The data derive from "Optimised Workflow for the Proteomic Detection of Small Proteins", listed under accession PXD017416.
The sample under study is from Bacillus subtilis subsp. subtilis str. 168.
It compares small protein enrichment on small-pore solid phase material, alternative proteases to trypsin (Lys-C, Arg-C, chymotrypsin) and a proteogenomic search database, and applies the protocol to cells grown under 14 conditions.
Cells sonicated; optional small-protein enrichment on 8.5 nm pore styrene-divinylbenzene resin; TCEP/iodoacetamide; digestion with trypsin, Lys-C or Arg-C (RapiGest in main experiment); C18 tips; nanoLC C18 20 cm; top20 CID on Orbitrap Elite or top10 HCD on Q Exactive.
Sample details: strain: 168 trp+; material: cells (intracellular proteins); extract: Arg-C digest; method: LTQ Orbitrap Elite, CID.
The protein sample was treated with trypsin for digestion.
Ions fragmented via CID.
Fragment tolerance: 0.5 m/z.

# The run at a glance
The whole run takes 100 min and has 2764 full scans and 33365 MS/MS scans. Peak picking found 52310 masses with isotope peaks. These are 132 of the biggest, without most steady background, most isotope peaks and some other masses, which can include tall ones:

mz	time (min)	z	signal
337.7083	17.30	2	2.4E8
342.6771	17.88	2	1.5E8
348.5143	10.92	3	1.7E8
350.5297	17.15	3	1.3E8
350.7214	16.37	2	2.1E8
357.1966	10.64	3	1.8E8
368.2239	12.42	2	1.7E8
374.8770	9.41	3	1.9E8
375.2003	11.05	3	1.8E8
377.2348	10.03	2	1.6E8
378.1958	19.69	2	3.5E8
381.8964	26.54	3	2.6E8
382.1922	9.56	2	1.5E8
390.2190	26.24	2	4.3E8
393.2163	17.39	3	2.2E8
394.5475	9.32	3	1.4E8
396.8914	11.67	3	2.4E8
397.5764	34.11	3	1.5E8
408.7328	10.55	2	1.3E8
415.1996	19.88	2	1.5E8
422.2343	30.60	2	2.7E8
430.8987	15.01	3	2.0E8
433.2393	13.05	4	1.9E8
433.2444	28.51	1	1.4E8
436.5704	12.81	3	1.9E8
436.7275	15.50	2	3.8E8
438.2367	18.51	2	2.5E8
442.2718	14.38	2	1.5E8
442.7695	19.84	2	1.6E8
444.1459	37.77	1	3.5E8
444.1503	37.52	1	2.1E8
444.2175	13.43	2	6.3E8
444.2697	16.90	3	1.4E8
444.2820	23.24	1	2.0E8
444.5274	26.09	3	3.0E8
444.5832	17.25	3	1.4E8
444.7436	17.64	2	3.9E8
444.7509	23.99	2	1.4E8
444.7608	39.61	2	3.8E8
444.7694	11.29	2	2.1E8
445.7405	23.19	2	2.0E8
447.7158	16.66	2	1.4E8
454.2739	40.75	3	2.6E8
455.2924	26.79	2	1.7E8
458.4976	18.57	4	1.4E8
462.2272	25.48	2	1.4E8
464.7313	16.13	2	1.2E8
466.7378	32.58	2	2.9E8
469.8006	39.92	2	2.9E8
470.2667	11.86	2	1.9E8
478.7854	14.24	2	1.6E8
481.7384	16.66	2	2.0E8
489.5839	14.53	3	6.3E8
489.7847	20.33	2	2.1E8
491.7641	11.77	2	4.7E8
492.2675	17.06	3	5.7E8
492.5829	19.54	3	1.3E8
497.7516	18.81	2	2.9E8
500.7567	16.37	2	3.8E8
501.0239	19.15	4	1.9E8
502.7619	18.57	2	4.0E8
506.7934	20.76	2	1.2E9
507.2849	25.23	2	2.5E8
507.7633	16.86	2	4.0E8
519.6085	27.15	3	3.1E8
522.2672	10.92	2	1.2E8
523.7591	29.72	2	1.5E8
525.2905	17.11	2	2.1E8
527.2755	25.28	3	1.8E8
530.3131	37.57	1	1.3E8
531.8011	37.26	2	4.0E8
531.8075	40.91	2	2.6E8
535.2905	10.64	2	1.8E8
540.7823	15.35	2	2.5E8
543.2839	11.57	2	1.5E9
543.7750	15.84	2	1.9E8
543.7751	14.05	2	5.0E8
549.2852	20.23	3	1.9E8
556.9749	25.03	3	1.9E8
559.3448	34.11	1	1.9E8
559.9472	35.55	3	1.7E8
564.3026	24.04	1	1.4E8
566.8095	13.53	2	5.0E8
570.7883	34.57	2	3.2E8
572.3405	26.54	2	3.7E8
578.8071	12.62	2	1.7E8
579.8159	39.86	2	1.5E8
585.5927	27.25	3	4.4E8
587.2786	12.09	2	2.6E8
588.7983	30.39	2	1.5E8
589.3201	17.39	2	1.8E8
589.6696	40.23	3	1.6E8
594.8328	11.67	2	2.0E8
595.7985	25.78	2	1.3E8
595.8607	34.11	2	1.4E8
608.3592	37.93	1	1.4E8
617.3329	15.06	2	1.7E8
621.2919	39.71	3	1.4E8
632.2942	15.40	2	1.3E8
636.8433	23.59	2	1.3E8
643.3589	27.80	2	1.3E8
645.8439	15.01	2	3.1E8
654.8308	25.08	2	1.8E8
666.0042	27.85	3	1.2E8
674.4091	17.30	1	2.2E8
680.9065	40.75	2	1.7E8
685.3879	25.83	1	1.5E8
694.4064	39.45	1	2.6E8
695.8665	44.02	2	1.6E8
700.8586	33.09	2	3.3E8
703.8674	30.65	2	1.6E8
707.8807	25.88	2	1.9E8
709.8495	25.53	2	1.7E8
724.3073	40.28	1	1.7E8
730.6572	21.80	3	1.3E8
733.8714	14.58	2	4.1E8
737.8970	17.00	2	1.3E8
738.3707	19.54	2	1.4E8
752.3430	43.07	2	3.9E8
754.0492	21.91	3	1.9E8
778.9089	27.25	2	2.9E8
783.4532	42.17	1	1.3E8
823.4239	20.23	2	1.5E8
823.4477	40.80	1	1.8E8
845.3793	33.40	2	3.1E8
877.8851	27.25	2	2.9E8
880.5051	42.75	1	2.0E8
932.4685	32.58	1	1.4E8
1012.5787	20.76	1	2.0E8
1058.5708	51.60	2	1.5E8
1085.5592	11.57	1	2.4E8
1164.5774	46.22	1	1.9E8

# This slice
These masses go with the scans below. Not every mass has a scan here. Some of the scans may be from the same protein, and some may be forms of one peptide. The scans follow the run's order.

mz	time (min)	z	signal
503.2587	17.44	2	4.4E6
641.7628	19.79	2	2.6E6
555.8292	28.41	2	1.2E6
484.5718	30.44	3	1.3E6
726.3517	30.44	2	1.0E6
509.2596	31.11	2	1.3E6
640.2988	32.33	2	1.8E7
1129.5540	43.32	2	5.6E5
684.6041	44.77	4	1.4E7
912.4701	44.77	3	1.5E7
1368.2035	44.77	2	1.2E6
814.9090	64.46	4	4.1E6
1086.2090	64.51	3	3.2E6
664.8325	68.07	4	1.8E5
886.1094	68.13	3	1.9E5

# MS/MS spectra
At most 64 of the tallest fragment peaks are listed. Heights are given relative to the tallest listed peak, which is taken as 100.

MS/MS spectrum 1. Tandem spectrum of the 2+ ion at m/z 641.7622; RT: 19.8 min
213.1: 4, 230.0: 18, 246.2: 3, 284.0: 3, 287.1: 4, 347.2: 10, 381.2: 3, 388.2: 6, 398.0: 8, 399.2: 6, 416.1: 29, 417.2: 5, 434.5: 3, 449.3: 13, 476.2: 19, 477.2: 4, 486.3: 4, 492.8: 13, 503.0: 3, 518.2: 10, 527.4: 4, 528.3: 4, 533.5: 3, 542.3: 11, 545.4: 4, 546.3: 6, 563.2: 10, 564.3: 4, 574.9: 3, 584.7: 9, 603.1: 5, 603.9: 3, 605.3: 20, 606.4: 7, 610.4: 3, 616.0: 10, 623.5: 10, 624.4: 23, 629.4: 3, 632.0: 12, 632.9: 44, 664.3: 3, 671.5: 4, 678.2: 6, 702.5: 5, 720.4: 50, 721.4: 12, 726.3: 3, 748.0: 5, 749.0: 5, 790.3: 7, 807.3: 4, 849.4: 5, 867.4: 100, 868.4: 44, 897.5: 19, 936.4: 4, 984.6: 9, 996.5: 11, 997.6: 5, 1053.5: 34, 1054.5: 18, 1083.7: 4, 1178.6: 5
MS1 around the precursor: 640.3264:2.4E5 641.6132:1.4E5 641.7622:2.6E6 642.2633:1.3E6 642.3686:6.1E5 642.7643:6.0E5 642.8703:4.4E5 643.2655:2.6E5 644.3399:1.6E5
Best hit: NDGEFDEETAR (near certain)
Protein: HTH-type transcriptional regulator ImmR (immR, P96631)
Peak annotations: 213.1 (b2-NH3); 230.0 (b2); 246.2 (y2); 287.1 (b3); 347.2 (y3); 388.2 (a4); 398.0 (b4-H2O); 416.1 (b4); 417.2 (b4+i); 476.2 (y4); 477.2 (y4+i); 518.2 (y9-H2O²⁺); 527.4 (y9²⁺); 545.4 (b5-H2O); 546.3 (b5-NH3); 563.2 (b5); 564.3 (b5+i); 584.7 (y10²⁺); 605.3 (y5); 606.4 (y5+i); 632.9 (precursor-H2O²⁺); 678.2 (b6); 720.4 (y6); 721.4 (y6+i); 790.3 (b7-NH3); 807.3 (b7); 849.4 (y7-H2O); 867.4 (y7); 868.4 (y7+i); 936.4 (b8); 996.5 (y8); 997.6 (y8+i); 1053.5 (y9); 1054.5 (y9+i)

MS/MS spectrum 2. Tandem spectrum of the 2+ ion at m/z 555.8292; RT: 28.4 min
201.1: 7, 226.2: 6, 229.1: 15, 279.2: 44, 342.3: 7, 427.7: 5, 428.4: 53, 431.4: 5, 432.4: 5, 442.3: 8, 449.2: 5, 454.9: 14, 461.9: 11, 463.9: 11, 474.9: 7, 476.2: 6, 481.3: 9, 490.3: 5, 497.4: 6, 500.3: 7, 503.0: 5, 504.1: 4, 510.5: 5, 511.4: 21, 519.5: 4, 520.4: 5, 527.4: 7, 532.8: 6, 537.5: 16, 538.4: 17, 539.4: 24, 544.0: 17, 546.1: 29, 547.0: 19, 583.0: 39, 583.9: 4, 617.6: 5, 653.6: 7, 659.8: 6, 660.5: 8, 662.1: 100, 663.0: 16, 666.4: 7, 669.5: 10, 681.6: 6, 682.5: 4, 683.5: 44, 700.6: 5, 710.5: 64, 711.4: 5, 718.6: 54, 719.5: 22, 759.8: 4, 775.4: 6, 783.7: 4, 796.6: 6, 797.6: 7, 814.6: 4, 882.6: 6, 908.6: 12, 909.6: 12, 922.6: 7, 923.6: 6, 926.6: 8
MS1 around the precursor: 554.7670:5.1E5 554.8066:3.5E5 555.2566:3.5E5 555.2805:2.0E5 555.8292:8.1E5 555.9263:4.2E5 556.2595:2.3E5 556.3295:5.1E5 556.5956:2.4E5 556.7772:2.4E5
Best hit: LAEQIQPKLA (near certain)
Protein: N-acetylmuramoyl-L-alanine amidase LytC (lytC, Q02114)
Peak annotations: 279.2 (y5²⁺); 428.4 (y4); 442.3 (b4); 454.9 (b8²⁺ or y8-H2O²⁺); 463.9 (y8²⁺); 511.4 (b9²⁺); 527.4 (a5); 538.4 (b5-NH3 or y5-H2O); 539.4 (y5-NH3); 666.4 (b6-NH3); 669.5 (y6); 683.5 (b6); 797.6 (y7); 908.6 (b8); 926.6 (y8)

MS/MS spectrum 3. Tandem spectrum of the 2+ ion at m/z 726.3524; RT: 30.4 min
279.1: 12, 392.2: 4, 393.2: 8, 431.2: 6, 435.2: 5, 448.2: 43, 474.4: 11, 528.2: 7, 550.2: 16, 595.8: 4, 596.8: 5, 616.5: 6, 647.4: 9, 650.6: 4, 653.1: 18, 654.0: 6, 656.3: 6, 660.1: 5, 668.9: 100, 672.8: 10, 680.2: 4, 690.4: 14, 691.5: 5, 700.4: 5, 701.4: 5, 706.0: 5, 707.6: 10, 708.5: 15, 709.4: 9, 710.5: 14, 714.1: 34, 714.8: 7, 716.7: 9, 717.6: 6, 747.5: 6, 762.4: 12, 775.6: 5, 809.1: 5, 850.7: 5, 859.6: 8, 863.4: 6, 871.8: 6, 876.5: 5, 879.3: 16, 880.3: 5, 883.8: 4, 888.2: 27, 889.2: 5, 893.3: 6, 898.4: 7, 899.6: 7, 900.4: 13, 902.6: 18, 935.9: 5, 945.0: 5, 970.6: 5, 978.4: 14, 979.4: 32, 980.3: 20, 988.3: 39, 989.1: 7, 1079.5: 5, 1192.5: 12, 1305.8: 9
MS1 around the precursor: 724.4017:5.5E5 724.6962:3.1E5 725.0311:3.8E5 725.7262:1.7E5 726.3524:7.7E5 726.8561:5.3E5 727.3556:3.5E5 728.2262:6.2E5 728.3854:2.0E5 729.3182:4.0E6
Best hit: DYRDPDTDTLLK (near certain)
Protein: HTH-type transcriptional regulator ImmR (immR, P96631)
Peak annotations: 279.1 (b2); 435.2 (b3); 474.4 (y4); 550.2 (b4); 647.4 (b5); 668.9 (y11²⁺); 690.4 (y6); 691.5 (y6+i); 762.4 (b6); 863.4 (b7); 902.6 (y8); 978.4 (b8); 1079.5 (b9); 1192.5 (b10); 1305.8 (b11)

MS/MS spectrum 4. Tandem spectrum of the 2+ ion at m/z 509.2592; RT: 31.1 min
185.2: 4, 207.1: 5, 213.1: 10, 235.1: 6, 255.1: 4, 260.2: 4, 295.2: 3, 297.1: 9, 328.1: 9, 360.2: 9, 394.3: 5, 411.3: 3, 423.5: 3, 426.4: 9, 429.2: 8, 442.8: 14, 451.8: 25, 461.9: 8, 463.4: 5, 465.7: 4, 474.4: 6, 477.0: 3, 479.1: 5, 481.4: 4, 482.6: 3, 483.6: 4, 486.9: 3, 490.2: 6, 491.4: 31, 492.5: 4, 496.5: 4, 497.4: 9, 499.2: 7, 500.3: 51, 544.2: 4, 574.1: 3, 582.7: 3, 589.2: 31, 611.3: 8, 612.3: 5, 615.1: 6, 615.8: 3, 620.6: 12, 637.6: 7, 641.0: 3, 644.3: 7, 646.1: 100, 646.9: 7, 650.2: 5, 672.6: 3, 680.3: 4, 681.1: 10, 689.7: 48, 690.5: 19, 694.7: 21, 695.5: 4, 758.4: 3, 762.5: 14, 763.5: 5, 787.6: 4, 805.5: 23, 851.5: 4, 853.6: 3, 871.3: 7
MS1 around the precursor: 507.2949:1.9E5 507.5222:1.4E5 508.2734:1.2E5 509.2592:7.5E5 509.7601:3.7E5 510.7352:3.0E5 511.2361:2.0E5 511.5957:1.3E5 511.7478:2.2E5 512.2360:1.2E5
Relative to scan 3, this peptide measures about 434.19 Da lighter. The peaks in common include scan 3's y4. Shifted by that mass: scan 3's b5 to 213.1 (b2 here), b6 to 328.1 (b3 here), b7 to 429.2 (b4 here), b8 to 544.2 (b5 here), b10 to 758.4 (b7 here).
Best hit: DPDTDTLLK (near certain)
Protein: HTH-type transcriptional regulator ImmR (immR, P96631)
Peak annotations: 185.2 (a2); 213.1 (b2); 260.2 (y2); 328.1 (b3); 411.3 (b4-H2O); 429.2 (b4); 442.8 (y8-H2O²⁺); 451.8 (y8²⁺); 474.4 (y4); 500.3 (precursor-H2O²⁺); 544.2 (b5); 589.2 (y5); 758.4 (b7); 805.5 (y7); 853.6 (b8-H2O); 871.3 (b8)

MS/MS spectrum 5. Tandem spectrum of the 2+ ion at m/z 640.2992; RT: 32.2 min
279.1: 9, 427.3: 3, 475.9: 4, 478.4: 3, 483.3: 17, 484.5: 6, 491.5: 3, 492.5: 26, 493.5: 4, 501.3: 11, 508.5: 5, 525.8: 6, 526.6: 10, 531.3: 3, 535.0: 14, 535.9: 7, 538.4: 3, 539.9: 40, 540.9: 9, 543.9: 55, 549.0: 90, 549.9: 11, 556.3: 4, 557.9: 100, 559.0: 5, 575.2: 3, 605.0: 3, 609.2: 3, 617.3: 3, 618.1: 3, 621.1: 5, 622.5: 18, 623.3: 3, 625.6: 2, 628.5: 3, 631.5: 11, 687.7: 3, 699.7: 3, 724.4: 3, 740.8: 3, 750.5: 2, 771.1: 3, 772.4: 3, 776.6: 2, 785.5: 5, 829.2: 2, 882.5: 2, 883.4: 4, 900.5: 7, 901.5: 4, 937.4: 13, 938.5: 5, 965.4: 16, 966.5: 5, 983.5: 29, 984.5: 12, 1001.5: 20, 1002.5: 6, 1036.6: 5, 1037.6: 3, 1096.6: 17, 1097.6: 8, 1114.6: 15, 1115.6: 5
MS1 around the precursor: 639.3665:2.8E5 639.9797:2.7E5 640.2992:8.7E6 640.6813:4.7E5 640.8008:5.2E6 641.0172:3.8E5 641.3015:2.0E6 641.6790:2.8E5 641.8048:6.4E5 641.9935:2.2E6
Best hit: unknown

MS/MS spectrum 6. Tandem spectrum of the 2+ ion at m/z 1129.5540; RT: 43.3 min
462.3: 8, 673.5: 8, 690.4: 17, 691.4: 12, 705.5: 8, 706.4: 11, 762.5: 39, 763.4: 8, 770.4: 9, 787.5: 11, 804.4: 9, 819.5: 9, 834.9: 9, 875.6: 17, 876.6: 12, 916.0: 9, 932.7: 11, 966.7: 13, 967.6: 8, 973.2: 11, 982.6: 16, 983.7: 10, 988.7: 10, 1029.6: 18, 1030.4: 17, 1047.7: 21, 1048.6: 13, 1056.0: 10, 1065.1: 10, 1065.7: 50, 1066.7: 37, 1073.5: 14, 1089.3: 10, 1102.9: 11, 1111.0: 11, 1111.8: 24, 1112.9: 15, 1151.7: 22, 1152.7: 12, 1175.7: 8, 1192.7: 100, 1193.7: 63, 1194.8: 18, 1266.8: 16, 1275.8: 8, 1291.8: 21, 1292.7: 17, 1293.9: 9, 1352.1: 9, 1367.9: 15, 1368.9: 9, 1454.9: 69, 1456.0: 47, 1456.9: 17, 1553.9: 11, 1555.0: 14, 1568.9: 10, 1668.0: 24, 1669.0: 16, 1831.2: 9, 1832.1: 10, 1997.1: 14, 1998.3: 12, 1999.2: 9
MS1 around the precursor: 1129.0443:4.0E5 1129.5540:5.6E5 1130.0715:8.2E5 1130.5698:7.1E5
Best hit: LSNLYNVSTDYLLGKDEVSK (very likely)
Protein: HTH-type transcriptional regulator ImmR (immR, P96631)
Peak annotations: 462.3 (y4); 705.5 (y6 or b6); 762.5 (y7); 763.4 (y7+i); 787.5 (b7-NH3); 804.4 (b7); 875.6 (y8); 988.7 (y9); 1029.6 (y18²⁺); 1151.7 (y10); 1152.7 (y10+i); 1266.8 (y11); 1367.9 (y12); 1368.9 (y12+i); 1454.9 (y13); 1456.0 (y13+i); 1553.9 (y14 or b14); 1668.0 (y15); 1669.0 (y15+i); 1997.1 (a18)

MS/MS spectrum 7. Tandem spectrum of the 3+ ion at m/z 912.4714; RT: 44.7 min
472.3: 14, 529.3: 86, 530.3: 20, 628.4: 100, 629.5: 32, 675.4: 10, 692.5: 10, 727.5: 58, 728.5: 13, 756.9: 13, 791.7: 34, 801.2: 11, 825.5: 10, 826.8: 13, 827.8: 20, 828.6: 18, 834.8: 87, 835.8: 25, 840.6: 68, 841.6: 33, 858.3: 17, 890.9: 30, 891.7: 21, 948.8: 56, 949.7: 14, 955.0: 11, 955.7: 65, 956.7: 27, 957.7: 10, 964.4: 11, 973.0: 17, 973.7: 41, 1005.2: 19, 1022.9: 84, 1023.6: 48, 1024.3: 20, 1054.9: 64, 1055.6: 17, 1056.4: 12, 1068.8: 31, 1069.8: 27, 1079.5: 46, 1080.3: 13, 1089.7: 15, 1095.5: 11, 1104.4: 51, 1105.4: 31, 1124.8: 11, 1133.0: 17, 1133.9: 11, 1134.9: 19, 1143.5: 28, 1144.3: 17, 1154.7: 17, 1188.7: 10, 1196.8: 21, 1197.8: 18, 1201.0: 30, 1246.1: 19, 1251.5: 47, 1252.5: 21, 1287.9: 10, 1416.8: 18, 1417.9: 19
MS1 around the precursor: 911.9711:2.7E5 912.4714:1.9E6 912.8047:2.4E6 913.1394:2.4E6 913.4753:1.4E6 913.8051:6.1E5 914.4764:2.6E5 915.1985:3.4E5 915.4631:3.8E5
Best hit: YATDQIVEYAKEKQIDLVVGPEAR (near certain)
Protein: Adenine phosphoribosyltransferase (apt, O34443)
Peak annotations: 472.3 (y4); 529.3 (y5); 530.3 (y5+i); 628.4 (y6); 629.5 (y6+i); 675.4 (b6-NH3); 692.5 (b6); 727.5 (y7); 728.5 (y7+i); 791.7 (y14²⁺); 801.2 (y21³⁺); 834.8 (b14²⁺ or y22³⁺); 840.6 (y8); 841.6 (y8+i); 858.3 (y23³⁺); 890.9 (b15²⁺); 948.8 (b16²⁺); 955.7 (y9); 956.7 (y9+i); 973.0 (y17²⁺); 1005.2 (b17²⁺); 1022.9 (y18²⁺); 1054.9 (b18²⁺); 1068.8 (y10); 1079.5 (y19²⁺); 1104.4 (b19²⁺); 1133.0 (b20²⁺); 1143.5 (y20²⁺); 1154.7 (b10); 1196.8 (y11); 1197.8 (y11+i); 1201.0 (y21²⁺); 1246.1 (b22²⁺); 1251.5 (y22²⁺)

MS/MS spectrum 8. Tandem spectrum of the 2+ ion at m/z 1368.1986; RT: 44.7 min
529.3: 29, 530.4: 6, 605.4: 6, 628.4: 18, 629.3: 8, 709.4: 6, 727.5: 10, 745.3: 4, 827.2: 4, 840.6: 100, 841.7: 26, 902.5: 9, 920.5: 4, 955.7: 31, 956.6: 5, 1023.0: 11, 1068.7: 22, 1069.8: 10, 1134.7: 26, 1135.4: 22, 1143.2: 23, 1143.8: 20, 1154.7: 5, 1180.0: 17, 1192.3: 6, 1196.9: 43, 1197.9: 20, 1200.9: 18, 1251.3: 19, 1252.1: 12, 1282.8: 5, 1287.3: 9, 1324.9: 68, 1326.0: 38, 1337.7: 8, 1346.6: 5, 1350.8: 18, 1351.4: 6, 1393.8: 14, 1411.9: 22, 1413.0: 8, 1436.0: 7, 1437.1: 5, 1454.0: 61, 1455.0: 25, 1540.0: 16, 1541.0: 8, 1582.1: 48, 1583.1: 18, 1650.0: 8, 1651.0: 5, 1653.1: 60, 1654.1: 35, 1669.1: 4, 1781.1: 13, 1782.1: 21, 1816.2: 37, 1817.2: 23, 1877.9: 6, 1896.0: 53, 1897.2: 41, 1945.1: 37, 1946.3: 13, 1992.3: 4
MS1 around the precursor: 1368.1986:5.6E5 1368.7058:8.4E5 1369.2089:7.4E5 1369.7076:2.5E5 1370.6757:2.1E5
The same neutral mass as scan 7, in a different charge state and at about the same time. Recurring here: scan 7's y8, y9, y10, y11, y18²⁺, y20²⁺, y21²⁺ and y22²⁺.
Best hit: YATDQIVEYAKEKQIDLVVGPEAR (near certain)
Protein: Adenine phosphoribosyltransferase (apt, O34443)
Peak annotations: 529.3 (y5); 530.4 (y5+i); 628.4 (y6); 629.3 (y6+i); 709.4 (y7-H2O); 727.5 (y7); 827.2 (y15²⁺); 840.6 (y8); 841.7 (y8+i); 902.5 (b8-H2O); 920.5 (b8); 955.7 (y9); 956.6 (y9+i); 1023.0 (y18²⁺); 1068.7 (y10); 1069.8 (y10+i); 1143.2 (y20²⁺); 1154.7 (b10); 1196.9 (y11); 1197.9 (y11+i); 1200.9 (y21²⁺); 1251.3 (y22²⁺); 1282.8 (b11); 1324.9 (y12); 1326.0 (y12+i); 1393.8 (b12-H2O); 1411.9 (b12); 1413.0 (b12+i); 1436.0 (y13-H2O); 1437.1 (y13-H2O+i); 1454.0 (y13); 1455.0 (y13+i); 1540.0 (b13); 1541.0 (b13+i); 1582.1 (y14); 1583.1 (y14+i); 1650.0 (b14-H2O); 1653.1 (y15); 1654.1 (y15+i); 1781.1 (b15); 1816.2 (y16); 1817.2 (y16+i); 1877.9 (b16-H2O); 1896.0 (b16); 1897.2 (b16+i); 1945.1 (y17); 1946.3 (y17+i)

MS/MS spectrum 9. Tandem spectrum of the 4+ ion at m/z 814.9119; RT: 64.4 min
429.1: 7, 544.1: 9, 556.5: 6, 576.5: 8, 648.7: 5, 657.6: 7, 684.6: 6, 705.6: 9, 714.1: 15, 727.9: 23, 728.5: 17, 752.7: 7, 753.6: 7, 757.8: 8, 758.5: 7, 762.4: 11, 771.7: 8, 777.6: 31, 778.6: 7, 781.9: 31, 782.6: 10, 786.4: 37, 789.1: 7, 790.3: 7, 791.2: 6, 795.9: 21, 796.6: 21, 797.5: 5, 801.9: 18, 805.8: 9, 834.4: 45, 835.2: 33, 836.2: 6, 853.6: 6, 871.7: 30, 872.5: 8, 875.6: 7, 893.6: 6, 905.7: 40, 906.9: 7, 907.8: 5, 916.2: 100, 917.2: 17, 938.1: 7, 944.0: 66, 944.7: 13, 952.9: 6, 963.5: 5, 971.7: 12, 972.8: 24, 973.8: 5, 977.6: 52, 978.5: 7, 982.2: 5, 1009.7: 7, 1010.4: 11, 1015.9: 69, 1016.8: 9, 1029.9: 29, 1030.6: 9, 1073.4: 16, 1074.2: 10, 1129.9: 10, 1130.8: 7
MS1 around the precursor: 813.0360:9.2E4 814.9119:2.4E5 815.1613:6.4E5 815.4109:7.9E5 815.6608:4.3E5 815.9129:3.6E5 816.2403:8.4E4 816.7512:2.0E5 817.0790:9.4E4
Against scan 6, the neutral mass is about 998.53 Da heavier. Recurring here: scan 6's y7, y8 and y18²⁺.
Best hit: DPDTDTLLKLSNLYNVSTDYLLGKDEVSK (near certain)
Protein: HTH-type transcriptional regulator ImmR (immR, P96631)
Peak annotations: 429.1 (b4); 544.1 (b5); 705.6 (y6); 714.1 (b13²⁺); 727.9 (y13²⁺); 758.5 (b7); 762.4 (y7); 777.6 (y14²⁺); 786.4 (b14-H2O²⁺); 834.4 (y15²⁺); 871.7 (y23³⁺); 875.6 (y8); 916.2 (y16²⁺); 944.0 (y25³⁺); 972.8 (y17²⁺); 977.6 (y26³⁺); 1015.9 (y27³⁺); 1029.9 (y18²⁺); 1073.4 (y19²⁺); 1129.9 (y20²⁺)

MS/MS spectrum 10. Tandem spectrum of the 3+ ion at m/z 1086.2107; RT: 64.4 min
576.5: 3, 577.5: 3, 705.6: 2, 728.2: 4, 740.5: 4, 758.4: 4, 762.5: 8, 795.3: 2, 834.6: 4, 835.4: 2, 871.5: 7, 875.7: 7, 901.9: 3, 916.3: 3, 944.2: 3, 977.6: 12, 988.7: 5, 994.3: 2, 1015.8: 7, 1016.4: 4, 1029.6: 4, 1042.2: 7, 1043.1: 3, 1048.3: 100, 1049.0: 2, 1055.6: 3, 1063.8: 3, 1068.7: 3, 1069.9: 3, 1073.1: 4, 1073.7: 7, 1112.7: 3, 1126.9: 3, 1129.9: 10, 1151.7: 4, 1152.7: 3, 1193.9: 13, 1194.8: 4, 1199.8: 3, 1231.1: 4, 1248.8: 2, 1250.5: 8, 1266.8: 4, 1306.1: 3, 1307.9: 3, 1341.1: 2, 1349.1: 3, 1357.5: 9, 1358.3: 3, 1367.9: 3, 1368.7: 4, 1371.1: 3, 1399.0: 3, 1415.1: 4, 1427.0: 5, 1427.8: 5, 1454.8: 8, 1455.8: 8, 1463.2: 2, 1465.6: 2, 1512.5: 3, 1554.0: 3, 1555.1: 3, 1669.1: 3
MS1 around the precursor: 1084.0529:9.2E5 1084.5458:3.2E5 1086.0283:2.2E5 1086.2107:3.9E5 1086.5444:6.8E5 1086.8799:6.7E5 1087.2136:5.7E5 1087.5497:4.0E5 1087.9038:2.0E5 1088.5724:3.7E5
Same neutral mass as scan 9, in a different charge state and at about the same time. Recurring here: scan 9's y6, y7, y8, y15²⁺, y16²⁺, y18²⁺, y20²⁺ and y26³⁺.
Best hit: DPDTDTLLKLSNLYNVSTDYLLGKDEVSK (near certain)
Protein: HTH-type transcriptional regulator ImmR (immR, P96631)
Peak annotations: 577.5 (y5); 705.6 (y6); 740.5 (b7-H2O); 758.4 (b7); 762.5 (y7); 834.6 (y15²⁺); 871.5 (b8); 875.7 (y8); 916.3 (y16²⁺); 977.6 (y26³⁺); 988.7 (y9); 1029.6 (y18²⁺); 1048.3 (y28³⁺); 1112.7 (b10); 1129.9 (y20²⁺); 1151.7 (y10); 1152.7 (y10+i); 1193.9 (y21²⁺); 1199.8 (b11); 1250.5 (y22²⁺); 1266.8 (y11); 1357.5 (y24²⁺); 1367.9 (y12); 1415.1 (y25²⁺); 1427.0 (b13); 1427.8 (b13+i); 1454.8 (y13); 1465.6 (y26²⁺); 1512.5 (b27²⁺); 1554.0 (y14); 1555.1 (y14+i)

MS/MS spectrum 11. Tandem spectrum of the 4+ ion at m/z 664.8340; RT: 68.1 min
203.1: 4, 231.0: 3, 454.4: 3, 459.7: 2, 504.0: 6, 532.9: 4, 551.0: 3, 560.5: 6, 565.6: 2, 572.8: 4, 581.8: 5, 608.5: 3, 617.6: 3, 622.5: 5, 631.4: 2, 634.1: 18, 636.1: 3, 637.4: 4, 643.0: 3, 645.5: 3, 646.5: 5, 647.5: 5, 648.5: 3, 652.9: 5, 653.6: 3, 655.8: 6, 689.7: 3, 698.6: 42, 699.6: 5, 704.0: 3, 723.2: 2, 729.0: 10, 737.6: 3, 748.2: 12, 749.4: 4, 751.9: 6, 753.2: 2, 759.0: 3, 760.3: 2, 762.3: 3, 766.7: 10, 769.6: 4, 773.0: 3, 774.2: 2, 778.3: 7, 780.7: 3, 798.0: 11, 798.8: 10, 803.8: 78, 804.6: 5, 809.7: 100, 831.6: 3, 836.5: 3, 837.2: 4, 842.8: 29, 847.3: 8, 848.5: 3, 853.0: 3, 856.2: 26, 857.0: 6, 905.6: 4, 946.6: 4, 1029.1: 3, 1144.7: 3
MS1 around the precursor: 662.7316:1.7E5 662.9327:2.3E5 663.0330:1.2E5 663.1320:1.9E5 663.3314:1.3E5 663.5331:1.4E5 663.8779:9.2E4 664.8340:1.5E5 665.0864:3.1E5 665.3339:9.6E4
Best hit: MVEIKDMVDTVEFLVSSKADMIR (near certain)
Protein: Enoyl-[acyl-carrier-protein] reductase [NADPH] FabL (fabL, P71079)
Peak annotations: 203.1 (a2); 231.0 (b2); 631.4 (b11²⁺); 634.1 (y11²⁺); 698.6 (y12²⁺); 729.0 (y19³⁺); 748.2 (y13²⁺); 766.7 (y20³⁺); 769.6 (b13²⁺); 803.8 (y21-H2O³⁺ or y21-NH3³⁺); 809.7 (y21³⁺); 842.8 (y22³⁺); 847.3 (b7); 848.5 (b7+i); 856.2 (y15²⁺); 905.6 (y16²⁺); 946.6 (b8)

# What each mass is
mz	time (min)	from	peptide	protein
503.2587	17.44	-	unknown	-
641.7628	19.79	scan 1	NDGEFDEETAR	immR
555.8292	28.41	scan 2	LAEQIQPKLA	lytC
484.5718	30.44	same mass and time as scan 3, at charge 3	DYRDPDTDTLLK	immR
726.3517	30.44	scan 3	DYRDPDTDTLLK	immR
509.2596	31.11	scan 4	DPDTDTLLK	immR
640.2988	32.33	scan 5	unknown	-
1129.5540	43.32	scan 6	LSNLYNVSTDYLLGKDEVSK	immR
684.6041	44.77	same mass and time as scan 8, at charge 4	YATDQIVEYAKEKQIDLVVGPEAR	apt
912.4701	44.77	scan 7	YATDQIVEYAKEKQIDLVVGPEAR	apt
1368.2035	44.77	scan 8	YATDQIVEYAKEKQIDLVVGPEAR	apt
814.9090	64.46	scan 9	DPDTDTLLKLSNLYNVSTDYLLGKDEVSK	immR
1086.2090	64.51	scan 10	DPDTDTLLKLSNLYNVSTDYLLGKDEVSK	immR
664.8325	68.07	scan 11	MVEIKDMVDTVEFLVSSKADMIR	fabL
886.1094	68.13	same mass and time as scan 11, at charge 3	MVEIKDMVDTVEFLVSSKADMIR	fabL

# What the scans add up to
- Scans 1, 3, 4, 6, 9 and 10: 5 peptides of HTH-type transcriptional regulator ImmR (immR, P96631). These scans cover residues 38-69 and 97-107 of its 127 residues.